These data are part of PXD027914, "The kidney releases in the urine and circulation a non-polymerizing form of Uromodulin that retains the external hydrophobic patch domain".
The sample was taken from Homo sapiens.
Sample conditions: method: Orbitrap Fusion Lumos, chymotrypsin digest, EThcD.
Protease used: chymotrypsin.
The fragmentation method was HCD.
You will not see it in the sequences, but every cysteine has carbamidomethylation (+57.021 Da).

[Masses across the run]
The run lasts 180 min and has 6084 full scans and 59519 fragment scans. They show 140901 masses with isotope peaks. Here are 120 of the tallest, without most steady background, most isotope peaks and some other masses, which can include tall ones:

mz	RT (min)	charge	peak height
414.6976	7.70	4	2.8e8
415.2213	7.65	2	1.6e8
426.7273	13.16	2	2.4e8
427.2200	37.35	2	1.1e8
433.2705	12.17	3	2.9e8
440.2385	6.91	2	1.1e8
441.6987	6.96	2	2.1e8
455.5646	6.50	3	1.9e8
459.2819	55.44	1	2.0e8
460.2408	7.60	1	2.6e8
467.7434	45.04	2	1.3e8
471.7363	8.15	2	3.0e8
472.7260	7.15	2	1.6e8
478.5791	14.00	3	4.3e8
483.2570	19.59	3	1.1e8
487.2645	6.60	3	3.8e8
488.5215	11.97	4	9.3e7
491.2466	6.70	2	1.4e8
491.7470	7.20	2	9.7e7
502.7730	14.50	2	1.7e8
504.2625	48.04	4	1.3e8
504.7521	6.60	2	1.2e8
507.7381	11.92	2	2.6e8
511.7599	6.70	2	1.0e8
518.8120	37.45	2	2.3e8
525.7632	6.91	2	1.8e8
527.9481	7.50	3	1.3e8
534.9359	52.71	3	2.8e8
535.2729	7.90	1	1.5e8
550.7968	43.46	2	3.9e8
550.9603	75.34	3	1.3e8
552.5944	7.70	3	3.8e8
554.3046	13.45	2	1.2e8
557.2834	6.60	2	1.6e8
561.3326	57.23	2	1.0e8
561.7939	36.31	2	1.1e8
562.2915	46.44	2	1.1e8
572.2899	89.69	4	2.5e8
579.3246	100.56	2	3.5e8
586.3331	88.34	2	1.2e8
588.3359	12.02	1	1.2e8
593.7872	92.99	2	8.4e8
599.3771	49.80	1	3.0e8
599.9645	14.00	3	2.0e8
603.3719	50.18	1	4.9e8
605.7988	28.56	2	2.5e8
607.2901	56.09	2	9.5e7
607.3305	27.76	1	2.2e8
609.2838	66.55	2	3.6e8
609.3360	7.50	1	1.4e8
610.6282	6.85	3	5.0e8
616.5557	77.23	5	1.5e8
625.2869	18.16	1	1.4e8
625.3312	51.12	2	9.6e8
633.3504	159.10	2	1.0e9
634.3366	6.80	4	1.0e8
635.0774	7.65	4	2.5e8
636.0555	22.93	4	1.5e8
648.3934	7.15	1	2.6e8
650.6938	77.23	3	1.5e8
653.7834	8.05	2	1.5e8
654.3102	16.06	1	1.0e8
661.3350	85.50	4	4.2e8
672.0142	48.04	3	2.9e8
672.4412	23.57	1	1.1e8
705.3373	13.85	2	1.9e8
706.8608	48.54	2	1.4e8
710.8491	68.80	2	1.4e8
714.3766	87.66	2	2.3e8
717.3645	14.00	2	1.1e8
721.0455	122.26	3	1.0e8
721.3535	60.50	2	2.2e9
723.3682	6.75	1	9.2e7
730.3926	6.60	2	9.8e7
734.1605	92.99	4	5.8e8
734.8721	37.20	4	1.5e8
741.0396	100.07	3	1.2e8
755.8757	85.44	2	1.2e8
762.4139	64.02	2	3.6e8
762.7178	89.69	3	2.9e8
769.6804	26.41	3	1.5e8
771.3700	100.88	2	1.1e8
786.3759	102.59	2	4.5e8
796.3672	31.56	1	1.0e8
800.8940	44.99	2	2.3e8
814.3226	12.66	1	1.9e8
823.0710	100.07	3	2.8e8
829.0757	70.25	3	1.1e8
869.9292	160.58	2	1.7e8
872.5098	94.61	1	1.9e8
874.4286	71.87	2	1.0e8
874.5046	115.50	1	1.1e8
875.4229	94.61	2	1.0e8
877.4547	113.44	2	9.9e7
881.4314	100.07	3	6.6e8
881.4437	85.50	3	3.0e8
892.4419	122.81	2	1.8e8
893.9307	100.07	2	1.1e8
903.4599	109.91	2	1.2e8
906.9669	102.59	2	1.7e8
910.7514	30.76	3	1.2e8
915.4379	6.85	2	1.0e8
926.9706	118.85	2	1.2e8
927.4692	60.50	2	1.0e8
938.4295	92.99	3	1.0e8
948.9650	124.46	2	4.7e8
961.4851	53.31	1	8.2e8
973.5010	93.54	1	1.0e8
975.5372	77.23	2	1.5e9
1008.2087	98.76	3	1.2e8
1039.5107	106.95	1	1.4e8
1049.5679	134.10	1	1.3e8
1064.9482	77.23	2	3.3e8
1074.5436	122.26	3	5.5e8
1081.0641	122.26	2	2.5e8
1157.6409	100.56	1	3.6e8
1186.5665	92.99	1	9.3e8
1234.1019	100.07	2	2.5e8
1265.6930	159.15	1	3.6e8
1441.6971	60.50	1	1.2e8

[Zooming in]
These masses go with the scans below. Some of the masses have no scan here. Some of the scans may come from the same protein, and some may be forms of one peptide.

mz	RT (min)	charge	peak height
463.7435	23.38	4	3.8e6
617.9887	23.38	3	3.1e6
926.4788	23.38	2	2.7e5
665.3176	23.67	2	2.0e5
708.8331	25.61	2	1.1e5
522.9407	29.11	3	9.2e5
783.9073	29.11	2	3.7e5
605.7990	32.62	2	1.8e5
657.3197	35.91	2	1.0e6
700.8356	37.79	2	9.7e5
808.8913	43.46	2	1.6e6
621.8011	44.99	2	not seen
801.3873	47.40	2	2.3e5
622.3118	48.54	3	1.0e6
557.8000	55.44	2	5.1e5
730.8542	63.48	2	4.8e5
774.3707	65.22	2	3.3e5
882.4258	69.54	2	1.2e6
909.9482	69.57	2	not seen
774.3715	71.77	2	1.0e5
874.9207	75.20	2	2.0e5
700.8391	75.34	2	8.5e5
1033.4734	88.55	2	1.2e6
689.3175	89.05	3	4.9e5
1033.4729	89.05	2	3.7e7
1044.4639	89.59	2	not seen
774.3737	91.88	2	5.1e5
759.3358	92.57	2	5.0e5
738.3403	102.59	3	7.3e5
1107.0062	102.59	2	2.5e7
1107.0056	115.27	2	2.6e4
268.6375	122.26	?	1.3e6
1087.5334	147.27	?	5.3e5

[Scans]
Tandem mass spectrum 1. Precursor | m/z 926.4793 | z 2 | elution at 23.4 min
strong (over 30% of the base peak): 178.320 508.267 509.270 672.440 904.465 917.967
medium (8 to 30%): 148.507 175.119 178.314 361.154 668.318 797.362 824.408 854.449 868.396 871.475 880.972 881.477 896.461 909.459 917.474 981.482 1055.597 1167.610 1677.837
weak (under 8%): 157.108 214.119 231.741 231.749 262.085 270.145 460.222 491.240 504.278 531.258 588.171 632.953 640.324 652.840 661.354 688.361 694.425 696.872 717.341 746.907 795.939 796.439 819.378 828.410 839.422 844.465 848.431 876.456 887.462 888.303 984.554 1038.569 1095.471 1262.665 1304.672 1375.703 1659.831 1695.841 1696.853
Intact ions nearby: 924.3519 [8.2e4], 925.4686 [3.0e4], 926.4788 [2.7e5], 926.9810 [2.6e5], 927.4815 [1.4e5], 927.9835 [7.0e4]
Ranking:
1. TCVVAHEALPNRVTER (firm, 99%)
From: Immunoglobulin heavy constant mu (IGHM, P01871) (or a close relative)
Peaks accounted for:
m/z 157.108: y1-H2O+
m/z 175.119: y1+
m/z 262.085: b2+
m/z 361.154: b3+
m/z 460.222: b4+
m/z 491.240: b9++
m/z 504.278: y4+
m/z 531.258: b5+
m/z 640.324: a6+
m/z 652.840: y11-NH3++
m/z 661.354: y11++
m/z 668.318: b6+
m/z 688.361: y12-NH3++
m/z 696.872: y12++
m/z 795.939: y14++
m/z 796.439: y14++ M+1
m/z 797.362: b7+
m/z 839.422: b15++
m/z 854.449: y7-NH3+
m/z 868.396: b8+
m/z 871.475: y7+
m/z 917.474: precursor-H2O++
m/z 917.967: precursor-NH3++
m/z 981.482: b9+
m/z 984.554: y8+
m/z 1038.569: y9-NH3+
m/z 1055.597: y9+
m/z 1167.610: y10-NH3+
m/z 1304.672: y11-NH3+
m/z 1375.703: y12-NH3+
m/z 1659.831: b15-H2O+
m/z 1677.837: b15+

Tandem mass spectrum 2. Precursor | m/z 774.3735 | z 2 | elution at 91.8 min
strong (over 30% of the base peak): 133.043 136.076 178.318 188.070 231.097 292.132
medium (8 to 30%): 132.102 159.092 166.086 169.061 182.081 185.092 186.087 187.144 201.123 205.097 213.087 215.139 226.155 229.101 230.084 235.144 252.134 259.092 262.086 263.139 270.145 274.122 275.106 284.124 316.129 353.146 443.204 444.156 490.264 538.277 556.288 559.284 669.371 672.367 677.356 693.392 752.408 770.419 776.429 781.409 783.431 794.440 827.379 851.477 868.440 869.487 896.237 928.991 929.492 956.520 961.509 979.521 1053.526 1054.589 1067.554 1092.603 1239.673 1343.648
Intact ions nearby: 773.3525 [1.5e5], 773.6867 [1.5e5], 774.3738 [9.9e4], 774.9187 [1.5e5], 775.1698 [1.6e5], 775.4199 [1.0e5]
Ranking:
1. FAHSILTVSEEEW (firm, 99%)
From: Immunoglobulin heavy constant mu (IGHM, P01871) (or a close relative)
Peaks accounted for:
m/z 159.092: Imm-W
m/z 205.097: y1+
m/z 316.129: y2-H2O+
m/z 443.204: b4+
m/z 538.277: b5-H2O+
m/z 556.288: b5+
m/z 669.371: b6+
m/z 752.408: b7-H2O+
m/z 770.419: b7+
m/z 851.477: b8-H2O+
m/z 869.487: b8+
m/z 956.520: b9+
m/z 1067.554: b10-H2O+
m/z 1343.648: b12+

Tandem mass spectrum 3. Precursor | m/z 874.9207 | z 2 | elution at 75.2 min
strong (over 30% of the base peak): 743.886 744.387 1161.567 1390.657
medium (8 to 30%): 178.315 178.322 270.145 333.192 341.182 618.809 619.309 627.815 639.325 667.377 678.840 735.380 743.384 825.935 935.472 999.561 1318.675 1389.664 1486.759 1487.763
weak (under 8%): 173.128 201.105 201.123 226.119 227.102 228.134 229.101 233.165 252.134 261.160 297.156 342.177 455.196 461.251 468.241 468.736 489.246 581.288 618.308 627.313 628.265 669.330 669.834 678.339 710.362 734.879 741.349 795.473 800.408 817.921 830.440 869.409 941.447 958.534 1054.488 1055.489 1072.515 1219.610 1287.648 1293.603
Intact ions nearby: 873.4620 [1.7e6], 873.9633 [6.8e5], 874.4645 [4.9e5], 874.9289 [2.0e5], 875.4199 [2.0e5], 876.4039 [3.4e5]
Ranking: not identified

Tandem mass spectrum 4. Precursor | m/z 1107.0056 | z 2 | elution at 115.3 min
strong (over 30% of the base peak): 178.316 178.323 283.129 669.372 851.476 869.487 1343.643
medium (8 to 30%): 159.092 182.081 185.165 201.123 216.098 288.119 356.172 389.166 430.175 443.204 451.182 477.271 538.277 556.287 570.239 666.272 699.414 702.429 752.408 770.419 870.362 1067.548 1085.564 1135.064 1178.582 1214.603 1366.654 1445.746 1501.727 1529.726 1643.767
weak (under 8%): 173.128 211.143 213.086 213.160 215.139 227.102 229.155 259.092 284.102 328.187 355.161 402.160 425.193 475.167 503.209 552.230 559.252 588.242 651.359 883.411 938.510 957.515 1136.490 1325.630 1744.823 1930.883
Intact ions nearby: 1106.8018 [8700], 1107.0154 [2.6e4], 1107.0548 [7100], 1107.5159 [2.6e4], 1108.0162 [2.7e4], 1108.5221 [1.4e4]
Relative to scan 2, this peptide measures about 665.26 Da heavier. Recurring here: that scan's b4+, b5+, b6+, b7+, b8+ and b12+. Shifted by that mass: that scan's y1+ to 870.362 (y7+ here).
Ranking:
1. FAHSILTVSEEEWNTGETY (firm, 99%)
From: Immunoglobulin heavy constant mu (IGHM, P01871)
Peaks accounted for:
m/z 159.092: Imm-W
m/z 173.128: internal SI-CO
m/z 182.081: y1+
m/z 201.123: internal SI
m/z 215.139: internal LT
m/z 216.098: internal NT
m/z 259.092: internal EE
m/z 283.129: y2+
m/z 288.119: internal TGE
m/z 356.172: b3+
m/z 389.166: internal TGET
m/z 402.160: internal NTGE
m/z 425.193: b4-H2O+
m/z 430.175: internal EWN
m/z 443.204: b4+
m/z 451.182: y4-H2O+
m/z 475.167: internal SEEE
m/z 538.277: b5-H2O+
m/z 552.230: y5-H2O+
m/z 556.287: b5+
m/z 570.239: y5+
m/z 651.359: b6-H2O+
m/z 666.272: y6-H2O+
m/z 669.372: b6+
m/z 752.408: b7-H2O+
m/z 770.419: b7+
m/z 851.476: b8-H2O+
m/z 869.487: b8+
m/z 870.362: y7+
m/z 938.510: b9-H2O+
m/z 1067.548: b10-H2O+
m/z 1085.564: b10+
m/z 1214.603: b11+
m/z 1325.630: b12-H2O+
m/z 1343.643: b12+
m/z 1501.727: a13+
m/z 1529.726: b13+
m/z 1643.767: b14+
m/z 1744.823: b15+
m/z 1930.883: b17+

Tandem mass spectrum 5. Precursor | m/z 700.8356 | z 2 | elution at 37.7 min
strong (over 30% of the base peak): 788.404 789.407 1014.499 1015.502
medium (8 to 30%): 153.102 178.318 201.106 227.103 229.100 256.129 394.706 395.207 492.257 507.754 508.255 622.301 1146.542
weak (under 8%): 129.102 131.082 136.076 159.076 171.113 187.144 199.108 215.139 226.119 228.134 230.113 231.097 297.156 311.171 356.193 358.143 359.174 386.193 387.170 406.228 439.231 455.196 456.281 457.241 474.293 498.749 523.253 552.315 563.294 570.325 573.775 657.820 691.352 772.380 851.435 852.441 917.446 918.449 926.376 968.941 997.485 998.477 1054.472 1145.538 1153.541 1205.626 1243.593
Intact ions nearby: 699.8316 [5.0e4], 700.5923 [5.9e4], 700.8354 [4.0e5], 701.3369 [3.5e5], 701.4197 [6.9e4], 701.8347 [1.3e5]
Ranking:
1. SAPMPEPQAPGRY (firm, 99%)
From: Immunoglobulin heavy constant mu (IGHM, P01871) (or a close relative)
Peaks accounted for:
m/z 131.082: a2+
m/z 136.076: Imm-Y
m/z 159.076: b2+
m/z 226.119: internal APG
m/z 228.134: a3+
m/z 256.129: b3+
m/z 297.156: internal PQA
m/z 358.143: internal MPE
m/z 359.174: a4+
m/z 386.193: y7-NH3++
m/z 387.170: b4+
m/z 394.706: y7++
m/z 395.207: y3+
m/z 455.196: internal PMPE
m/z 492.257: y4+
m/z 498.749: y9-H2O++
m/z 507.754: y9++
m/z 523.253: internal PEPQA
m/z 563.294: y5+
m/z 691.352: y6+
m/z 788.404: y7+
m/z 917.446: y8+
m/z 1014.499: y9+
m/z 1145.538: y10+

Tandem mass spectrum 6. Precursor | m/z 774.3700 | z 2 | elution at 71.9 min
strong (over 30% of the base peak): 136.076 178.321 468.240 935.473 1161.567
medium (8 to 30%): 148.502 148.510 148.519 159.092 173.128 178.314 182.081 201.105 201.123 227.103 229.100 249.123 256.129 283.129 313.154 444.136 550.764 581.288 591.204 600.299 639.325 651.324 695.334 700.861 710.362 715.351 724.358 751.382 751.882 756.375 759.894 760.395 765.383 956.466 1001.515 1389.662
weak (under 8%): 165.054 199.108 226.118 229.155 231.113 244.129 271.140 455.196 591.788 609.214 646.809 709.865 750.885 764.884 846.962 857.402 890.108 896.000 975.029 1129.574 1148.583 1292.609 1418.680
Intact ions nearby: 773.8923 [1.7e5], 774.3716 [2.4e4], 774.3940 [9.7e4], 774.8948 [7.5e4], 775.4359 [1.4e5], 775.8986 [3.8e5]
Compared with scan 5, the neutral mass is about 147.07 Da heavier. The peaks in common include scan 5's b3+. Moved by the same mass, divided by the ion's charge: that scan's y4+ to 639.325 (y5+ here), y5+ to 710.362 (y6+ here), y7+ to 935.473 (y8+ here), y7++ to 468.240 (y8++ here), y9+ to 1161.567 (y10+ here).
Ranking:
1. SAPMPEPQAPGRYF (good, 90%)
From: Immunoglobulin heavy constant mu (IGHM, P01871) (or a close relative)
Peaks accounted for:
m/z 136.076: Imm-Y
m/z 226.118: internal APG
m/z 256.129: b3+
m/z 455.196: internal PMPE
m/z 468.240: y8++
m/z 581.288: y10++
m/z 639.325: y5+
m/z 646.809: y11++
m/z 695.334: y12++
m/z 710.362: y6+
m/z 935.473: y8+
m/z 1161.567: y10+
m/z 1292.609: y11+
m/z 1389.662: y12+

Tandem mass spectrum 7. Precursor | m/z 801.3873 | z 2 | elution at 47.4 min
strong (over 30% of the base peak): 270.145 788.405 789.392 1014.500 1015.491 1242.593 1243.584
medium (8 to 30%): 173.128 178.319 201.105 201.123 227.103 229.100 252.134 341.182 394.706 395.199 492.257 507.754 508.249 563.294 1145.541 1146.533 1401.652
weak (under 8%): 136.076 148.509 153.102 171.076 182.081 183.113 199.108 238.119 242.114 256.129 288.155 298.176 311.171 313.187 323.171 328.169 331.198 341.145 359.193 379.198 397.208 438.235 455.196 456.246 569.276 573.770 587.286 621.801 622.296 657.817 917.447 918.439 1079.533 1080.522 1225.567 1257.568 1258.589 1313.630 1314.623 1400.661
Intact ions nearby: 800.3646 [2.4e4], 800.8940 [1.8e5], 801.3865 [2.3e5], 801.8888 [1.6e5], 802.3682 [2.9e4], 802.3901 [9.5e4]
Relative to scan 5, this peptide measures about 201.10 Da heavier. Recurring here: that scan's y3+, y4+ and y5+.
Ranking:
1. VTSAPMPEPQ[Deamidated]APGRY (good, 95%)
From: Immunoglobulin heavy constant mu (IGHM, P01871) (or a close relative)
Peaks accounted for:
m/z 136.076: Imm-Y
m/z 173.128: a2+
m/z 182.081: y1+
m/z 183.113: b2-H2O+
m/z 199.108: internal PE-CO
m/z 201.105: internal PM-CO
m/z 201.123: b2+
m/z 227.103: internal PE
m/z 229.100: internal PM
m/z 238.119: internal SAP-H2O
m/z 256.129: internal SAP
m/z 270.145: b3-H2O+
m/z 288.155: b3+
m/z 331.198: a4+
m/z 341.182: b4-H2O+
m/z 359.193: b4+
m/z 395.199: y3+
m/z 438.235: b5-H2O+
m/z 455.196: internal PMPE
m/z 456.246: b5+
m/z 492.257: y4+
m/z 508.249: y9++
m/z 563.294: y5+
m/z 569.276: b6-H2O+
m/z 573.770: y10++
m/z 587.286: b6+
m/z 622.296: y11++
m/z 657.817: y12++
m/z 789.392: y7+
m/z 918.439: y8+
m/z 1015.491: y9+
m/z 1146.533: y10+
m/z 1225.567: y11-H2O+
m/z 1243.584: y11+
m/z 1314.623: y12+
m/z 1401.652: y13+

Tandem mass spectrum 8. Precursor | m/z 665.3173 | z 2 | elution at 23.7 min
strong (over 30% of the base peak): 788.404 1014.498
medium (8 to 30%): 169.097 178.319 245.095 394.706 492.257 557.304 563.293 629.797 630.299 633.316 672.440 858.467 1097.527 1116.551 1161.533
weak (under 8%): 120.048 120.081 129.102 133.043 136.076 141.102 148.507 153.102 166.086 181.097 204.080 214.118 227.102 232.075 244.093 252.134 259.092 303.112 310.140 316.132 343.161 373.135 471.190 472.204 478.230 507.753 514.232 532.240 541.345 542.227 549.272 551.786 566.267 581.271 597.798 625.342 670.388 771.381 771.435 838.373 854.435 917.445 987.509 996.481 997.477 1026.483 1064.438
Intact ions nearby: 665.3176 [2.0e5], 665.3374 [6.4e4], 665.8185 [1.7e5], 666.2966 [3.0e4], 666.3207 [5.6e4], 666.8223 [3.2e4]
Against scan 5, the neutral mass is about 71.04 Da lighter. The peaks in common include that scan's y4+, y5+, y7+, y7++, y8+, y9+ and y9++. Shifted by that mass: that scan's b4+ to 316.132 (b3+ here).
Ranking:
1. APM[Oxidation]PEPQAPGRY (firm, 99%)
From: Immunoglobulin heavy constant mu (IGHM, P01871) (or a close relative)
Peaks accounted for:
m/z 136.076: Imm-Y
m/z 141.102: a2+
m/z 169.097: b2+
m/z 227.102: internal PE
m/z 245.095: internal PM[Oxidation]
m/z 252.134: b3-CH4SO+
m/z 316.132: b3+
m/z 394.706: y7++
m/z 471.190: internal PM[Oxidation]PE
m/z 478.230: b5-CH4SO+
m/z 492.257: y4+
m/z 507.753: y9++
m/z 514.232: a5+
m/z 542.227: b5+
m/z 549.272: y10-CH4SO++
m/z 563.293: y5+
m/z 566.267: b11-NH3++
m/z 581.271: y10++
m/z 597.798: y11-CH4SO++
m/z 629.797: y11++
m/z 630.299: y11++ M+1
m/z 633.316: precursor-CH4SO++
m/z 771.381: y7-NH3+
m/z 788.404: y7+
m/z 838.373: b8+
m/z 917.445: y8+
m/z 996.481: y9-H2O+
m/z 997.477: y9-NH3+
m/z 1014.498: y9+
m/z 1161.533: y10+

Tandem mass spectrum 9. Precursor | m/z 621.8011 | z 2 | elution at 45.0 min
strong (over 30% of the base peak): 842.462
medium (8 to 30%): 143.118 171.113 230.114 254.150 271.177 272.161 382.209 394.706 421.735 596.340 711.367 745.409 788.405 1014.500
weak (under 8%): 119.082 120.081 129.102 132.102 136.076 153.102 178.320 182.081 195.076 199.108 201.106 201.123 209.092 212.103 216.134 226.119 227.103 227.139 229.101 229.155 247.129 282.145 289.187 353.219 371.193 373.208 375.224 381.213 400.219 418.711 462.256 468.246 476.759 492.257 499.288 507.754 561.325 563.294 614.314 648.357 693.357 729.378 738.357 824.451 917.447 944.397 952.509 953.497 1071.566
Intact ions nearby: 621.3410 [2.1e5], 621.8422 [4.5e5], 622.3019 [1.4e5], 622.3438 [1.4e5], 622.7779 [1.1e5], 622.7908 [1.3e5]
Relative to scan 5, this peptide measures about 158.07 Da lighter. Shared peaks include that scan's y4+, y5+, y7+, y7++, y8+, y9+ and y9++. Moved by the same mass: that scan's b4+ to 229.101 (b2+ here).
Ranking:
1. PMPEPQAPGRY (firm, 99%)
From: Immunoglobulin heavy constant mu (IGHM, P01871) (or a close relative)
Peaks accounted for:
m/z 136.076: Imm-Y
m/z 182.081: y1+
m/z 201.106: a2+
m/z 229.101: b2+
m/z 394.706: y7++
m/z 492.257: y4+
m/z 507.754: y9++
m/z 563.294: y5+
m/z 788.405: y7+
m/z 917.447: y8+
m/z 1014.500: y9+

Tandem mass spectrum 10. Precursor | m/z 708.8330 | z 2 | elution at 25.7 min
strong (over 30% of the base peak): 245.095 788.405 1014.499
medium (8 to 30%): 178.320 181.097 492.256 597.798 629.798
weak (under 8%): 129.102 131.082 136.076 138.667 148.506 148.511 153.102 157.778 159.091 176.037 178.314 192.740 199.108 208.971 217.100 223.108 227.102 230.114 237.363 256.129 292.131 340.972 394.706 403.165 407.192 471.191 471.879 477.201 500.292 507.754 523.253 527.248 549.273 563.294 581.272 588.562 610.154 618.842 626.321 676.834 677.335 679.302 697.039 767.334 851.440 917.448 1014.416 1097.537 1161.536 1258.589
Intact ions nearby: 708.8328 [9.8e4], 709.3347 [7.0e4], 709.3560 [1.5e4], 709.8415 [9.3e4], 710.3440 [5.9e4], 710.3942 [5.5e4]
Against scan 5, the neutral mass is about 15.99 Da heavier. The peaks in common include that scan's b3+, y4+, y5+, y7+, y7++, y8+, y9+ and y9++. Shifted by that mass: that scan's b4+ to 403.165, y10+ to 1161.536.
Ranking:
1. SAPM[Oxidation]PEPQAPGRY (firm, 99%)
From: Immunoglobulin heavy constant mu (IGHM, P01871) (or a close relative)
Peaks accounted for:
m/z 131.082: a2+
m/z 136.076: Imm-Y
m/z 199.108: internal PE-CO
m/z 217.100: internal PM[Oxidation]-CO
m/z 227.102: internal PE
m/z 245.095: internal PM[Oxidation]
m/z 256.129: b3+
m/z 394.706: y7++
m/z 403.165: b4+
m/z 471.191: internal PM[Oxidation]PE
m/z 492.256: y4+
m/z 507.754: y9++
m/z 523.253: internal PEPQA
m/z 549.273: y10-CH4SO++
m/z 563.294: y5+
m/z 581.272: y10++
m/z 597.798: y11-CH4SO++
m/z 629.798: y11++
m/z 676.834: precursor-CH4SO++
m/z 677.335: precursor-CH4SO++ M+1
m/z 788.405: y7+
m/z 917.448: y8+
m/z 1014.499: y9+
m/z 1097.537: y10-CH4SO+
m/z 1161.536: y10+
m/z 1258.589: y11+

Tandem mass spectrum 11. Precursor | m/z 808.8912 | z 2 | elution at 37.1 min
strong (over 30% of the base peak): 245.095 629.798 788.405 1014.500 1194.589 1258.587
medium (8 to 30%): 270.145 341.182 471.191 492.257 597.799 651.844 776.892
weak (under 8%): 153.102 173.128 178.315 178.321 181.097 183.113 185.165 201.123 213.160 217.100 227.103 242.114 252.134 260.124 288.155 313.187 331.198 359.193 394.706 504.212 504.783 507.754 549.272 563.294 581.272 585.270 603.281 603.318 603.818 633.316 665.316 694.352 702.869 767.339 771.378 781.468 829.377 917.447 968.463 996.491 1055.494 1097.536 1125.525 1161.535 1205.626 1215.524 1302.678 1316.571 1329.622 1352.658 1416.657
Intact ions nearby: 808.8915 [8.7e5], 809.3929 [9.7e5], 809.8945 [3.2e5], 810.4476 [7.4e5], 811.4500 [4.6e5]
Compared with scan 10, this peptide measures about 200.12 Da heavier. Recurring here: scan 10's y7++, y8+, y9+, y9++, y10+, y10++, y11+ and y11++. Moved by the same mass: scan 10's b4+ to 603.281 (b6+ here).
Ranking:
1. VTSAPM[Oxidation]PEPQAPGRY (firm, 99%)
From: Immunoglobulin heavy constant mu (IGHM, P01871) (or a close relative)
Peaks accounted for:
m/z 173.128: a2+
m/z 183.113: b2-H2O+
m/z 201.123: b2+
m/z 217.100: internal PM[Oxidation]-CO
m/z 227.103: internal PE
m/z 242.114: internal TSA-H2O
m/z 245.095: internal PM[Oxidation]
m/z 260.124: internal TSA
m/z 270.145: b3-H2O+
m/z 288.155: b3+
m/z 331.198: a4+
m/z 341.182: b4-H2O+
m/z 359.193: b4+
m/z 394.706: y7++
m/z 471.191: internal PM[Oxidation]PE
m/z 492.257: y4+
m/z 507.754: y9++
m/z 549.272: y10-CH4SO++
m/z 563.294: y5+
m/z 581.272: y10++
m/z 585.270: b6-H2O+
m/z 597.799: y11-CH4SO++
m/z 603.281: b6+
m/z 629.798: y11++
m/z 633.316: y12-CH4SO++
m/z 665.316: y12++
m/z 771.378: y7-NH3+
m/z 776.892: precursor-CH4SO++
m/z 788.405: y7+
m/z 829.377: b8+
m/z 917.447: y8+
m/z 996.491: y9-H2O+
m/z 1014.500: y9+
m/z 1097.536: a11+
m/z 1125.525: b11+
m/z 1161.535: y10+
m/z 1194.589: y11-CH4SO+
m/z 1258.587: y11+
m/z 1329.622: y12+
m/z 1352.658: y13-CH4SO+
m/z 1416.657: y13+

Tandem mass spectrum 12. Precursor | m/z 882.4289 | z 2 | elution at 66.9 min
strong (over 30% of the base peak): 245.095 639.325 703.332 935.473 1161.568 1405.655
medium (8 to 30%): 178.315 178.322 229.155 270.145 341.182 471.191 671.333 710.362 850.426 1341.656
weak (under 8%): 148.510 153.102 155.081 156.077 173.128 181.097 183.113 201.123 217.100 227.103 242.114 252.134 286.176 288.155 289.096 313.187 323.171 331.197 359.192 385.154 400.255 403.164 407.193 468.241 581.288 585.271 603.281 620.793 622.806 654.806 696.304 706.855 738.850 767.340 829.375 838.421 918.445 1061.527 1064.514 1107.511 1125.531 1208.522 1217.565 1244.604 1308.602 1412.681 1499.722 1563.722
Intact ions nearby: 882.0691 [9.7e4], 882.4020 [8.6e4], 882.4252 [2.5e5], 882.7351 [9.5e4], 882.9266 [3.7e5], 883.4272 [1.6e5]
Relative to scan 11, this peptide measures about 147.08 Da heavier. The peaks in common include that scan's b2+, b3+, b4+, b6+, b8+ and b11+. Moved by the same mass, divided by the ion's charge: that scan's y4+ to 639.325 (y5+ here), y5+ to 710.362 (y6+ here), y7+ to 935.473 (y8+ here), y7++ to 468.241 (y8++ here), y8+ to 1064.514 (y9+ here).
Ranking:
1. VTSAPM[Oxidation]PEPQAPGRYF (firm, 99%)
From: Immunoglobulin heavy constant mu (IGHM, P01871) (or a close relative)
Peaks accounted for:
m/z 155.081: internal PG
m/z 173.128: a2+
m/z 183.113: b2-H2O+
m/z 201.123: b2+
m/z 217.100: internal PM[Oxidation]-CO
m/z 227.103: internal PE
m/z 245.095: internal PM[Oxidation]
m/z 270.145: b3-H2O+
m/z 288.155: b3+
m/z 331.197: a4+
m/z 341.182: b4-H2O+
m/z 359.192: b4+
m/z 403.164: internal SAPM[Oxidation]
m/z 468.241: y8++
m/z 471.191: internal PM[Oxidation]PE
m/z 581.288: y10++
m/z 585.271: b6-H2O+
m/z 603.281: b6+
m/z 622.806: y11-CH4SO++
m/z 639.325: y5+
m/z 654.806: y11++
m/z 671.333: y12-CH4SO++
m/z 696.304: internal PM[Oxidation]PEPQ
m/z 703.332: y12++
m/z 706.855: y13-CH4SO++
m/z 710.362: y6+
m/z 738.850: y13++
m/z 829.375: b8+
m/z 838.421: y7+
m/z 850.426: precursor-CH4SO++
m/z 918.445: y8-NH3+
m/z 935.473: y8+
m/z 1061.527: b11-CH4SO+
m/z 1064.514: y9+
m/z 1107.511: b11-H2O+
m/z 1125.531: b11+
m/z 1161.568: y10+
m/z 1244.604: y11-CH4SO+
m/z 1308.602: y11+
m/z 1341.656: y12-CH4SO+
m/z 1405.655: y12+
m/z 1499.722: y14-CH4SO+
m/z 1563.722: y14+

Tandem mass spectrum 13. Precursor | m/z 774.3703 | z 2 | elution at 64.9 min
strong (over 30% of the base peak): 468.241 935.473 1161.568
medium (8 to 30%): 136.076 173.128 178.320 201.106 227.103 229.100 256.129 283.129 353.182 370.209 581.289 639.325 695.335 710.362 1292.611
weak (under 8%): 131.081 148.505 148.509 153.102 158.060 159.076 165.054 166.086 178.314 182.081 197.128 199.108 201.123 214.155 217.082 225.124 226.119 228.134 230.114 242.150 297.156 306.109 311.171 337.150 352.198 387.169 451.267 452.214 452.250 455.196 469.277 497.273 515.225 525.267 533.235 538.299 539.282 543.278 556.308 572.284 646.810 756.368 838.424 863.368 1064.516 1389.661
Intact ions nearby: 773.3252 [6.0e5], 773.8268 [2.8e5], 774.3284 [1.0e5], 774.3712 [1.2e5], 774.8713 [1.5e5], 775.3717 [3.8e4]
The same precursor as scan 6, but 7 min earlier. Shared peaks include scan 6's y8+, y8++, y10+, y10++, y11+, y11++, y12+ and y12++.
Ranking:
1. SAPMPEPQAPGRYF (firm, 99%)
From: Immunoglobulin heavy constant mu (IGHM, P01871) (or a close relative)
Peaks accounted for:
m/z 131.081: a2+
m/z 136.076: Imm-Y
m/z 159.076: b2+
m/z 166.086: y1+
m/z 199.108: internal PE-CO
m/z 201.106: internal PM-CO
m/z 226.119: internal PQ
m/z 227.103: internal PE
m/z 228.134: a3+
m/z 229.100: internal PM
m/z 256.129: b3+
m/z 297.156: internal PQA
m/z 387.169: b4+
m/z 452.214: internal PEPQ
m/z 455.196: internal PMPE
m/z 468.241: y8++
m/z 572.284: y10-H2O++
m/z 581.289: y10++
m/z 639.325: y5+
m/z 646.810: y11++
m/z 695.335: y12++
m/z 710.362: y6+
m/z 838.424: y7+
m/z 935.473: y8+
m/z 1064.516: y9+
m/z 1161.568: y10+
m/z 1292.611: y11+
m/z 1389.661: y12+

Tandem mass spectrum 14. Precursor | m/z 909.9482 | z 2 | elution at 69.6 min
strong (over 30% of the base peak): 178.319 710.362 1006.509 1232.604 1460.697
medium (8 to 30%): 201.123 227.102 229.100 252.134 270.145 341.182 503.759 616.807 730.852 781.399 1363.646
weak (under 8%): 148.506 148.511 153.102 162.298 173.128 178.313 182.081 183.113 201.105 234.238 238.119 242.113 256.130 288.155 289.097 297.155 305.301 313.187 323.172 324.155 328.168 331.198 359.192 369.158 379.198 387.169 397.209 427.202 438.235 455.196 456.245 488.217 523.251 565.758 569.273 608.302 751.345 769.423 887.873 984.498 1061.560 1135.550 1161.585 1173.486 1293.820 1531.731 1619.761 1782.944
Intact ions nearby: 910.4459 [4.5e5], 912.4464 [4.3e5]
Compared with scan 12, the neutral mass is about 55.04 Da heavier. Recurring here: that scan's b2+, b3+ and b4+. Moved by the same mass, divided by the ion's charge: that scan's y11+ to 1363.646 (y12+ here), y12+ to 1460.697 (y13+ here), y12++ to 730.852 (y13++ here).
Ranking:
1. VTSAPMPEPQAPGRYFA (firm, 99%)
From: Immunoglobulin heavy constant mu (IGHM, P01871) (or a close relative)
Peaks accounted for:
m/z 173.128: a2+
m/z 183.113: b2-H2O+
m/z 201.105: internal PM-CO
m/z 201.123: b2+
m/z 227.102: internal PE
m/z 229.100: internal PM
m/z 238.119: internal SAP-H2O
m/z 256.130: internal SAP
m/z 270.145: b3-H2O+
m/z 288.155: b3+
m/z 297.155: internal PQA
m/z 324.155: internal PEP
m/z 331.198: a4+
m/z 341.182: b4-H2O+
m/z 359.192: b4+
m/z 387.169: internal SAPM
m/z 438.235: b5-H2O+
m/z 455.196: internal PMPE
m/z 456.245: b5+
m/z 503.759: y9++
m/z 523.251: internal PEPQA
m/z 569.273: b6-H2O+
m/z 616.807: y11++
m/z 710.362: y6+
m/z 730.852: y13++
m/z 781.399: y7+
m/z 1006.509: y9+
m/z 1135.550: y10+
m/z 1232.604: y11+
m/z 1363.646: y12+
m/z 1460.697: y13+
m/z 1531.731: y14+

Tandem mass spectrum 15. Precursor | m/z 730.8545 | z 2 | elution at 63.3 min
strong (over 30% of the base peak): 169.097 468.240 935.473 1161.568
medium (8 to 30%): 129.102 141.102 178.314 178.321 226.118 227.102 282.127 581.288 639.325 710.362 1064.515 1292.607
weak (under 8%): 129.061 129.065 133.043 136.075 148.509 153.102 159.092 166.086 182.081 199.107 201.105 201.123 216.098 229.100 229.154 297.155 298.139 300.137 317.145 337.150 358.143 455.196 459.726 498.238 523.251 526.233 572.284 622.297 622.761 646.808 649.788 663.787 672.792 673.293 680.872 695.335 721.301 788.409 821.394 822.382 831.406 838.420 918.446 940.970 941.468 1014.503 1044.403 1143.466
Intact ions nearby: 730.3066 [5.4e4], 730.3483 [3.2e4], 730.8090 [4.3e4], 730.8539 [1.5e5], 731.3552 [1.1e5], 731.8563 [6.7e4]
Relative to scan 6, the neutral mass is about 87.03 Da lighter. Recurring here: that scan's y6+, y8+, y8++, y10+, y10++, y11+, y11++ and y12++. Shifted by that mass: scan 6's b3+ to 169.097 (b2+ here).
Ranking:
1. APMPEPQAPGRYF (firm, 99%)
From: Immunoglobulin heavy constant mu (IGHM, P01871) (or a close relative)
Peaks accounted for:
m/z 136.075: Imm-Y
m/z 141.102: a2+
m/z 166.086: y1+
m/z 169.097: b2+
m/z 199.107: internal PE-CO
m/z 201.105: internal PM-CO
m/z 226.118: internal PQ
m/z 227.102: internal PE
m/z 229.100: internal PM
m/z 282.127: b3-H2O+
m/z 297.155: internal PQA
m/z 300.137: b3+
m/z 358.143: internal MPE
m/z 455.196: internal PMPE
m/z 459.726: y8-NH3++
m/z 468.240: y8++
m/z 498.238: a5+
m/z 523.251: internal PEPQA
m/z 526.233: b5+
m/z 572.284: y10-H2O++
m/z 581.288: y10++
m/z 622.297: y5-NH3+
m/z 639.325: y5+
m/z 646.808: y11++
m/z 695.335: y12++
m/z 710.362: y6+
m/z 821.394: y7-NH3+
m/z 822.382: b8+
m/z 838.420: y7+
m/z 918.446: y8-NH3+
m/z 935.473: y8+
m/z 1064.515: y9+
m/z 1161.568: y10+
m/z 1292.607: y11+

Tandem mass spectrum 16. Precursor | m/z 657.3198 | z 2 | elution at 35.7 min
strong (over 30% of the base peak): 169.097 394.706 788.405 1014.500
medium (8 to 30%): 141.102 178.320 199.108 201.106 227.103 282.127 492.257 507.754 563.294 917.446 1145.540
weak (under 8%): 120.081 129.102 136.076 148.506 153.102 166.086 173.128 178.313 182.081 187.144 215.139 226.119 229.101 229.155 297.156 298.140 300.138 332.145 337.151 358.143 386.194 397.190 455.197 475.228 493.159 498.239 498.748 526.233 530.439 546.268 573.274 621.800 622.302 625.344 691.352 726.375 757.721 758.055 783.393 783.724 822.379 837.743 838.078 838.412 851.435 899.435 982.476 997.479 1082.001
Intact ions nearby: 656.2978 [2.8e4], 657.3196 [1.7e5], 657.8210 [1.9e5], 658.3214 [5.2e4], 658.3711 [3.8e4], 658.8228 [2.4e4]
Compared with scan 8, this peptide measures about 16.00 Da lighter. The peaks in common include scan 8's b2+, y4+, y5+, y7+, y7++, y8+, y9+ and y9++. Shifted by that mass, divided by the ion's charge: that scan's b3+ to 300.138, b5+ to 526.233, b8+ to 822.379, y10+ to 1145.540, y10++ to 573.274.
Ranking:
1. APMPEPQAPGRY (firm, 99%)
From: Immunoglobulin heavy constant mu (IGHM, P01871) (or a close relative)
Peaks accounted for:
m/z 136.076: Imm-Y
m/z 141.102: a2+
m/z 169.097: b2+
m/z 182.081: y1+
m/z 199.108: internal PE-CO
m/z 201.106: internal PM-CO
m/z 226.119: internal PQ
m/z 227.103: internal PE
m/z 229.101: internal PM
m/z 282.127: b3-H2O+
m/z 297.156: internal PQA
m/z 300.138: b3+
m/z 358.143: internal MPE
m/z 386.194: y7-NH3++
m/z 394.706: y7++
m/z 397.190: b4+
m/z 455.197: internal PMPE
m/z 475.228: y4-NH3+
m/z 492.257: y4+
m/z 498.239: a5+
m/z 498.748: y9-H2O++
m/z 507.754: y9++
m/z 526.233: b5+
m/z 546.268: y5-NH3+
m/z 563.294: y5+
m/z 573.274: y10++
m/z 621.800: y11++
m/z 622.302: y11++ M+1
m/z 691.352: y6+
m/z 788.405: y7+
m/z 822.379: b8+
m/z 899.435: y8-H2O+
m/z 917.446: y8+
m/z 997.479: y9-NH3+
m/z 1014.500: y9+
m/z 1145.540: y10+

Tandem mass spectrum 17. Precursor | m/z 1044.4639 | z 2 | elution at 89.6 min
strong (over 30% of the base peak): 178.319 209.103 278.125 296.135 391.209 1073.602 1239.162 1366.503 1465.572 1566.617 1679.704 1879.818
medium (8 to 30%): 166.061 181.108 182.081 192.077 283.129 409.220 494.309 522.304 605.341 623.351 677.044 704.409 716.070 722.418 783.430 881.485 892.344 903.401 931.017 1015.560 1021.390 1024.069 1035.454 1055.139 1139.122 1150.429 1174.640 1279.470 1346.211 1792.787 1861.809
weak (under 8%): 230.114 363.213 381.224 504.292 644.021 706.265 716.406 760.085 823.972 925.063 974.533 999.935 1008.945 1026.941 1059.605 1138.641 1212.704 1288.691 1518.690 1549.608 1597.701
Ranking:
1. AHSILTVSEEEWNTGETY plus a sodium ion in place of a proton (+21.982 Da), site not determined (good, 90%)
From: Immunoglobulin heavy constant mu (IGHM, P01871)
Peaks accounted for:
m/z 181.108: a2+
m/z 182.081: y1+
m/z 209.103: b2+
m/z 278.125: b3-H2O+
m/z 283.129: y2+
m/z 296.135: b3+
m/z 381.224: a4+
m/z 391.209: b4-H2O+
m/z 409.220: b4+
m/z 494.309: a5+
m/z 504.292: b5-H2O+
m/z 522.304: b5+
m/z 605.341: b6-H2O+
m/z 623.351: b6+
m/z 704.409: b7-H2O+
m/z 706.265: y6+
m/z 722.418: b7+
m/z 892.344: y7+
m/z 903.401: b16++
m/z 999.935: y17-H2O++
m/z 1008.945: y17++
m/z 1021.390: y8+
m/z 1035.454: precursor-H2O++
m/z 1150.429: y9+
m/z 1279.470: y10+
m/z 1366.503: y11+
m/z 1465.572: y12+
m/z 1566.617: y13+
m/z 1679.704: y14+
m/z 1792.787: y15+
m/z 1861.809: y16-H2O+
m/z 1879.818: y16+

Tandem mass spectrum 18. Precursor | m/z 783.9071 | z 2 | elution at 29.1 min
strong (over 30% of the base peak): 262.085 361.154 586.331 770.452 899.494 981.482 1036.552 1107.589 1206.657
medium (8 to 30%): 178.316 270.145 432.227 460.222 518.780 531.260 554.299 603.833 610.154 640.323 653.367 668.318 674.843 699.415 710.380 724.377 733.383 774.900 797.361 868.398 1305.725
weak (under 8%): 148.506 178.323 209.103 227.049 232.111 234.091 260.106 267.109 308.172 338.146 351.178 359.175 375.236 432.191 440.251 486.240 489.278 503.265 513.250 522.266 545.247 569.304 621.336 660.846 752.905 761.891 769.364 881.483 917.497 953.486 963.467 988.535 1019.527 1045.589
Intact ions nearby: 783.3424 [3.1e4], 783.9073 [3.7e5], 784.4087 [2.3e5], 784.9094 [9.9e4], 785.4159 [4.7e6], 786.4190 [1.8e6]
Compared with scan 1, this peptide measures about 285.14 Da lighter. Shared peaks include that scan's b2+, b3+, b4+, b5+, b6+, b7+, b8+ and b9+. Moved by the same mass, divided by the ion's charge: that scan's y7+ to 586.331 (y5+ here), y8+ to 699.415 (y6+ here), y9+ to 770.452 (y7+ here), y11++ to 518.780 (y9++ here), y12++ to 554.299 (y10++ here).
Ranking:
1. TCVVAHEALPNRVT (firm, 99%)
From: Immunoglobulin heavy constant mu (IGHM, P01871) (or a close relative)
Peaks accounted for:
m/z 209.103: internal AH
m/z 232.111: internal CV-CO
m/z 234.091: a2+
m/z 260.106: internal CV
m/z 262.085: b2+
m/z 267.109: internal HE
m/z 308.172: internal VAH
m/z 338.146: internal AHE
m/z 359.175: internal CVV
m/z 361.154: b3+
m/z 375.236: y3+
m/z 432.227: a4+
m/z 460.222: b4+
m/z 489.278: y4+
m/z 503.265: a5+
m/z 513.250: b5-H2O+
m/z 518.780: y9++
m/z 531.260: b5+
m/z 554.299: y10++
m/z 569.304: y5-NH3+
m/z 586.331: y5+
m/z 603.833: y11++
m/z 640.323: a6+
m/z 653.367: y12++
m/z 668.318: b6+
m/z 674.843: b12++
m/z 699.415: y6+
m/z 724.377: b13++
m/z 733.383: y13++
m/z 769.364: a7+
m/z 770.452: y7+
m/z 774.900: precursor-H2O++
m/z 797.361: b7+
m/z 868.398: b8+
m/z 881.483: y8-H2O+
m/z 899.494: y8+
m/z 953.486: a9+
m/z 963.467: b9-H2O+
m/z 981.482: b9+
m/z 1019.527: y9-NH3+
m/z 1036.552: y9+
m/z 1107.589: y10+
m/z 1206.657: y11+
m/z 1305.725: y12+

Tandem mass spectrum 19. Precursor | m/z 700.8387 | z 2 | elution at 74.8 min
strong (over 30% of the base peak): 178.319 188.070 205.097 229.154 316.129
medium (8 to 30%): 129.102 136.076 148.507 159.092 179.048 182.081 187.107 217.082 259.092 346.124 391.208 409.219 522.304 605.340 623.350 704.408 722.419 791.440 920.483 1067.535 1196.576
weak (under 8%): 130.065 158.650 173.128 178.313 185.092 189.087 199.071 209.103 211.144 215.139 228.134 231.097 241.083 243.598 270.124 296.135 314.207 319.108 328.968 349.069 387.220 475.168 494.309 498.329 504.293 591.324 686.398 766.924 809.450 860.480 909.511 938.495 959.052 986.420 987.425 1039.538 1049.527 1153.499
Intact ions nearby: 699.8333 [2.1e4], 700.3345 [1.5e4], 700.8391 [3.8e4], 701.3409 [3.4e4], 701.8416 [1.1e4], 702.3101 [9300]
Compared with scan 2, the neutral mass is about 147.07 Da lighter. The peaks in common include scan 2's y1+. Moved by the same mass: that scan's b4+ to 296.135 (b3+ here), b5+ to 409.219 (b4+ here), b6+ to 522.304 (b5+ here), b7+ to 623.350 (b6+ here), b8+ to 722.419 (b7+ here).
Ranking:
1. AHSILTVSEEEW (firm, 99%)
From: Immunoglobulin heavy constant mu (IGHM, P01871) (or a close relative)
Peaks accounted for:
m/z 159.092: Imm-W
m/z 205.097: y1+
m/z 209.103: b2+
m/z 296.135: b3+
m/z 314.207: internal SIL
m/z 316.129: y2-H2O+
m/z 346.124: internal SEE
m/z 391.208: b4-H2O+
m/z 409.219: b4+
m/z 475.168: internal SEEE
m/z 494.309: a5+
m/z 504.293: b5-H2O+
m/z 522.304: b5+
m/z 605.340: b6-H2O+
m/z 623.350: b6+
m/z 704.408: b7-H2O+
m/z 722.419: b7+
m/z 791.440: b8-H2O+
m/z 809.450: b8+
m/z 920.483: b9-H2O+
m/z 938.495: b9+
m/z 1039.538: a10+
m/z 1049.527: b10-H2O+
m/z 1067.535: b10+
m/z 1196.576: b11+

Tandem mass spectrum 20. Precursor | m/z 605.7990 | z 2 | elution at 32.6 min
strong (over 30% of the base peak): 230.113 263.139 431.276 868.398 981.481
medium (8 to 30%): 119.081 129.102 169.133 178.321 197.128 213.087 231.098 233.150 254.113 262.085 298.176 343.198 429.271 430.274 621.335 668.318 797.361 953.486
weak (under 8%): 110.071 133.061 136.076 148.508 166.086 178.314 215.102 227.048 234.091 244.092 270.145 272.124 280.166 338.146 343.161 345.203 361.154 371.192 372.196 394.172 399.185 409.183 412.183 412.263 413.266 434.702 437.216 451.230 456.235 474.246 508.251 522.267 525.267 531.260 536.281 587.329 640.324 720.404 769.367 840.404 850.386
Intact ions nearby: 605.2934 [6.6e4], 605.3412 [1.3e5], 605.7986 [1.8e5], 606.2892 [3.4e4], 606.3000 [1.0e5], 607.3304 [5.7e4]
Relative to scan 18, the neutral mass is about 356.22 Da lighter. Shared peaks include scan 18's b2+, b3+, b5+, b6+, b7+, b8+ and b9+. Shifted by that mass: scan 18's y4+ to 133.061 (y1+ here), y5+ to 230.113 (y2+ here), y6+ to 343.198 (y3+ here).
Ranking:
1. TCVVAHEALPN (firm, 99%)
From: Immunoglobulin heavy constant mu (IGHM, P01871) (or a close relative)
Peaks accounted for:
m/z 110.071: Imm-H
m/z 133.061: y1+
m/z 213.087: y2-NH3+
m/z 230.113: y2+
m/z 234.091: a2+
m/z 262.085: b2+
m/z 338.146: internal AHE
m/z 343.198: y3+
m/z 361.154: b3+
m/z 399.185: b7++
m/z 409.183: internal AHEA
m/z 434.702: b8++
m/z 437.216: internal VAHE
m/z 451.230: internal HEAL
m/z 525.267: y5-H2O+
m/z 531.260: b5+
m/z 640.324: a6+
m/z 668.318: b6+
m/z 769.367: a7+
m/z 797.361: b7+
m/z 840.404: a8+
m/z 850.386: b8-H2O+
m/z 868.398: b8+
m/z 953.486: a9+
m/z 981.481: b9+

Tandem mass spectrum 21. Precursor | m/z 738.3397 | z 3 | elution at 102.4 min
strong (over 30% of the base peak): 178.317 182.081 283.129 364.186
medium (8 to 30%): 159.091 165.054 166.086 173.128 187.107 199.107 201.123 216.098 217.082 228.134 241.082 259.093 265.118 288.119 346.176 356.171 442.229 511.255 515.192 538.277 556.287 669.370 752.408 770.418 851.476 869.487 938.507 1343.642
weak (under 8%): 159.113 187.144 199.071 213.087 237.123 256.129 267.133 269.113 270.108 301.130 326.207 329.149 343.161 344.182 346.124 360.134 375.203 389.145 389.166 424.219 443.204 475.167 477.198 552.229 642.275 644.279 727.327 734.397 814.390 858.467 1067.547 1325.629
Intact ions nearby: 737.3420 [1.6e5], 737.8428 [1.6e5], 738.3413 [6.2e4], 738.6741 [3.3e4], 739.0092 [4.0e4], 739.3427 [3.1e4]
The same neutral mass as scan 4, in a different charge state, but 13 min earlier. The peaks in common include that scan's b4+, b5+, b6+, b7+, b8+, b12+, y1+ and y2+.
Ranking:
1. FAHSILTVSEEEWNTGETY (firm, 99%)
From: Immunoglobulin heavy constant mu (IGHM, P01871)
Peaks accounted for:
m/z 159.091: Imm-W
m/z 182.081: y1+
m/z 265.118: y2-H2O+
m/z 270.108: internal TGE-H2O
m/z 283.129: y2+
m/z 288.119: internal TGE
m/z 346.124: internal SEE
m/z 356.171: b3+
m/z 389.166: internal TGET
m/z 443.204: b4+
m/z 475.167: internal SEEE
m/z 538.277: b5-H2O+
m/z 552.229: y5-H2O+
m/z 556.287: b5+
m/z 669.370: b6+
m/z 752.408: b7-H2O+
m/z 770.418: b7+
m/z 851.476: b8-H2O+
m/z 869.487: b8+
m/z 938.507: b9-H2O+
m/z 1067.547: b10-H2O+
m/z 1325.629: b12-H2O+
m/z 1343.642: b12+

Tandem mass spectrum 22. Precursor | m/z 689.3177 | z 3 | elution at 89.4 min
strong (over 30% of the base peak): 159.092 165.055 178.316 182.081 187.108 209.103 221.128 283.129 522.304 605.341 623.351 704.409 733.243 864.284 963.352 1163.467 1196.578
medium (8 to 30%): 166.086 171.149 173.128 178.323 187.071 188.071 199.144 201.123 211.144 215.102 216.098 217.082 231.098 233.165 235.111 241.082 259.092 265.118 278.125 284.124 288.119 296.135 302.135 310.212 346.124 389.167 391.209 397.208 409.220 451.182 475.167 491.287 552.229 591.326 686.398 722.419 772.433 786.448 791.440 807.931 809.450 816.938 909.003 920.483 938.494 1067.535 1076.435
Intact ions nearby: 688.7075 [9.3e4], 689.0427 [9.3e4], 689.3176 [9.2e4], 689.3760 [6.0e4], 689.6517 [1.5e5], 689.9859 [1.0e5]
Against scan 17, the neutral mass is about 21.98 Da lighter. Recurring here: that scan's b2+, b3+, b4+, b5+, b6+, b7+, y1+ and y2+.
Ranking:
1. AHSILTVSEEEWNTGETY (firm, 99%)
From: Immunoglobulin heavy constant mu (IGHM, P01871)
Peaks accounted for:
m/z 159.092: Imm-W
m/z 173.128: internal SI-CO
m/z 182.081: y1+
m/z 187.071: internal GE
m/z 187.108: internal VS
m/z 201.123: internal SI
m/z 209.103: b2+
m/z 216.098: internal NT
m/z 217.082: internal SE
m/z 231.098: internal ET
m/z 241.082: internal EE-H2O
m/z 259.092: internal EE
m/z 265.118: y2-H2O+
m/z 278.125: b3-H2O+
m/z 283.129: y2+
m/z 288.119: internal TGE
m/z 296.135: b3+
m/z 346.124: internal SEE
m/z 389.167: internal TGET
m/z 391.209: b4-H2O+
m/z 409.220: b4+
m/z 451.182: y4-H2O+
m/z 475.167: internal SEEE
m/z 522.304: b5+
m/z 552.229: y5-H2O+
m/z 605.341: b6-H2O+
m/z 623.351: b6+
m/z 704.409: b7-H2O+
m/z 722.419: b7+
m/z 791.440: b8-H2O+
m/z 809.450: b8+
m/z 920.483: b9-H2O+
m/z 938.494: b9+
m/z 1067.535: b10+
m/z 1196.578: b11+

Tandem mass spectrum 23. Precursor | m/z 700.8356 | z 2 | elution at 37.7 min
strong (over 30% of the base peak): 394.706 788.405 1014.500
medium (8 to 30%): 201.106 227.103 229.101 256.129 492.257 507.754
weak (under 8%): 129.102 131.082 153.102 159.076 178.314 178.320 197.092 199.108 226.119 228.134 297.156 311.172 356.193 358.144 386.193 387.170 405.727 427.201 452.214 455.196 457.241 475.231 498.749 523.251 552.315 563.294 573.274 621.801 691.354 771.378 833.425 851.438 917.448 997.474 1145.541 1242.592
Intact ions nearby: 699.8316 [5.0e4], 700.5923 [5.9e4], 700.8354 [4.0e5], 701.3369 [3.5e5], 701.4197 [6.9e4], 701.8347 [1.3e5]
The same precursor as scan 5 and at about the same time. Shared peaks include that scan's y5+, y6+, y7+, y7++, y8+, y9+, y9++ and y10+.
Ranking:
1. SAPMPEPQAPGRY (firm, 99%)
From: Immunoglobulin heavy constant mu (IGHM, P01871) (or a close relative)
Peaks accounted for:
m/z 131.082: a2+
m/z 159.076: b2+
m/z 199.108: internal PE-CO
m/z 201.106: internal PM-CO
m/z 226.119: internal PQ
m/z 227.103: internal PE
m/z 228.134: a3+
m/z 229.101: internal PM
m/z 256.129: b3+
m/z 297.156: internal PQA
m/z 358.144: internal MPE
m/z 386.193: y7-NH3++
m/z 387.170: b4+
m/z 394.706: y7++
m/z 452.214: internal PEPQ
m/z 455.196: internal PMPE
m/z 475.231: y4-NH3+
m/z 492.257: y4+
m/z 498.749: y9-H2O++
m/z 507.754: y9++
m/z 523.251: internal PEPQA
m/z 563.294: y5+
m/z 573.274: y10++
m/z 621.801: y11++
m/z 691.354: y6+
m/z 771.378: y7-NH3+
m/z 788.405: y7+
m/z 917.448: y8+
m/z 997.474: y9-NH3+
m/z 1014.500: y9+
m/z 1145.541: y10+
m/z 1242.592: y11+

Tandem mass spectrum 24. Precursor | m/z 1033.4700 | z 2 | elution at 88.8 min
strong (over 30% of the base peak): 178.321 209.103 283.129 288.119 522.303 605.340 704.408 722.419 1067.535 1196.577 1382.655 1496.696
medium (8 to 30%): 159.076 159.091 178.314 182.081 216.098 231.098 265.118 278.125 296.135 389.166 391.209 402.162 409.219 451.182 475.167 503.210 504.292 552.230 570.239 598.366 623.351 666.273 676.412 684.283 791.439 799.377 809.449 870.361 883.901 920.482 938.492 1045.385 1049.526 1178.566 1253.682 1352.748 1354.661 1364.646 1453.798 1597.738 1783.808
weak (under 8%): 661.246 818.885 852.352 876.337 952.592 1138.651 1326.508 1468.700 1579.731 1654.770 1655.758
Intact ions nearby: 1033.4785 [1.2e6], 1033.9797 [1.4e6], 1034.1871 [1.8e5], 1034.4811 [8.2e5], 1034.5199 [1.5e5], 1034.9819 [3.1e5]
The same neutral mass as scan 22, in a different charge state. The peaks in common include scan 22's b6+, b7+, b8+, b9+, b10+, b11+, y1+ and y2+.
Ranking:
1. AHSILTVSEEEWNTGETY (firm, 99%)
From: Immunoglobulin heavy constant mu (IGHM, P01871)
Peaks accounted for:
m/z 159.076: internal TG
m/z 159.091: Imm-W
m/z 182.081: y1+
m/z 209.103: b2+
m/z 216.098: internal NT
m/z 231.098: internal ET
m/z 265.118: y2-H2O+
m/z 278.125: b3-H2O+
m/z 283.129: y2+
m/z 288.119: internal TGE
m/z 296.135: b3+
m/z 389.166: internal TGET
m/z 391.209: b4-H2O+
m/z 402.162: internal NTGE
m/z 409.219: b4+
m/z 451.182: y4-H2O+
m/z 475.167: internal SEEE
m/z 504.292: b5-H2O+
m/z 522.303: b5+
m/z 552.230: y5-H2O+
m/z 570.239: y5+
m/z 605.340: b6-H2O+
m/z 623.351: b6+
m/z 666.273: y6-H2O+
m/z 684.283: y6+
m/z 704.408: b7-H2O+
m/z 722.419: b7+
m/z 791.439: b8-H2O+
m/z 799.377: b14++
m/z 809.449: b8+
m/z 818.885: b15-H2O++
m/z 852.352: y7-H2O+
m/z 870.361: y7+
m/z 883.901: b16-NH3++
m/z 920.482: b9-H2O+
m/z 938.492: b9+
m/z 1049.526: b10-H2O+
m/z 1067.535: b10+
m/z 1178.566: b11-H2O+
m/z 1196.577: b11+
m/z 1326.508: y11-H2O+
m/z 1354.661: a12+
m/z 1364.646: b12-H2O+
m/z 1382.655: b12+
m/z 1468.700: a13+
m/z 1496.696: b13+
m/z 1579.731: b14-H2O+
m/z 1597.738: b14+
m/z 1654.770: b15+
m/z 1783.808: b16+

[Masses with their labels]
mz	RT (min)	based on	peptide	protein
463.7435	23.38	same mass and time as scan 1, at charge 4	TCVVAHEALPNRVTER	IGHM (or a close relative)
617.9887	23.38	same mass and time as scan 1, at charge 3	TCVVAHEALPNRVTER	IGHM (or a close relative)
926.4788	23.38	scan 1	TCVVAHEALPNRVTER	IGHM (or a close relative)
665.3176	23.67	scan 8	APM[Oxidation]PEPQAPGRY	IGHM (or a close relative)
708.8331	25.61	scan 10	SAPM[Oxidation]PEPQAPGRY	IGHM (or a close relative)
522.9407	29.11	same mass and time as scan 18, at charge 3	TCVVAHEALPNRVT	IGHM (or a close relative)
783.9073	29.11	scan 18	TCVVAHEALPNRVT	IGHM (or a close relative)
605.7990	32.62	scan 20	TCVVAHEALPN	IGHM (or a close relative)
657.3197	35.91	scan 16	APMPEPQAPGRY	IGHM (or a close relative)
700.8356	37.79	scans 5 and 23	SAPMPEPQAPGRY	IGHM (or a close relative)
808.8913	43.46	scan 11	VTSAPM[Oxidation]PEPQAPGRY	IGHM (or a close relative)
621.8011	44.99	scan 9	PMPEPQAPGRY	IGHM (or a close relative)
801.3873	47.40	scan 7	VTSAPMPEPQ[Deamidated]APGRY	IGHM (or a close relative)
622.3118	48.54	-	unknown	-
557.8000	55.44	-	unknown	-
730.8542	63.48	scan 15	APMPEPQAPGRYF	IGHM (or a close relative)
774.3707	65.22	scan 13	SAPMPEPQAPGRYF	IGHM (or a close relative)
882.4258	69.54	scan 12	VTSAPM[Oxidation]PEPQAPGRYF	IGHM (or a close relative)
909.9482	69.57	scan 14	VTSAPMPEPQAPGRYFA	IGHM (or a close relative)
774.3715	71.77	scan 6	SAPMPEPQAPGRYF	IGHM (or a close relative)
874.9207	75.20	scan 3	unknown	-
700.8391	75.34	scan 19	AHSILTVSEEEW	IGHM (or a close relative)
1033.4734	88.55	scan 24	AHSILTVSEEEWNTGETY	IGHM
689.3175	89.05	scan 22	AHSILTVSEEEWNTGETY	IGHM
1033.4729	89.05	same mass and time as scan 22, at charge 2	AHSILTVSEEEWNTGETY	IGHM
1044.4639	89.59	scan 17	AHSILTVSEEEWNTGETY with a sodium ion in place of a proton (+21.982 Da); the site is not settled	IGHM
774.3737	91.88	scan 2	FAHSILTVSEEEW	IGHM (or a close relative)
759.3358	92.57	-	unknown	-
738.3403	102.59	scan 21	FAHSILTVSEEEWNTGETY	IGHM
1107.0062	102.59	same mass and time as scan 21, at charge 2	FAHSILTVSEEEWNTGETY	IGHM
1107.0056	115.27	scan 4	FAHSILTVSEEEWNTGETY	IGHM
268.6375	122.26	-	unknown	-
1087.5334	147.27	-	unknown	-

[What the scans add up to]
- Scans 1, 2, 4, 5, 6, 7, 8, 9, 10, 11, 12, 13, 14, 15, 16, 17, 18, 19, 20, 21, 22, 23 and 24: 15 peptides of Immunoglobulin heavy constant mu (IGHM, P01871). These scans cover residues 378-427 of its 474 residues. 13 of the peptides could also come from a close relative.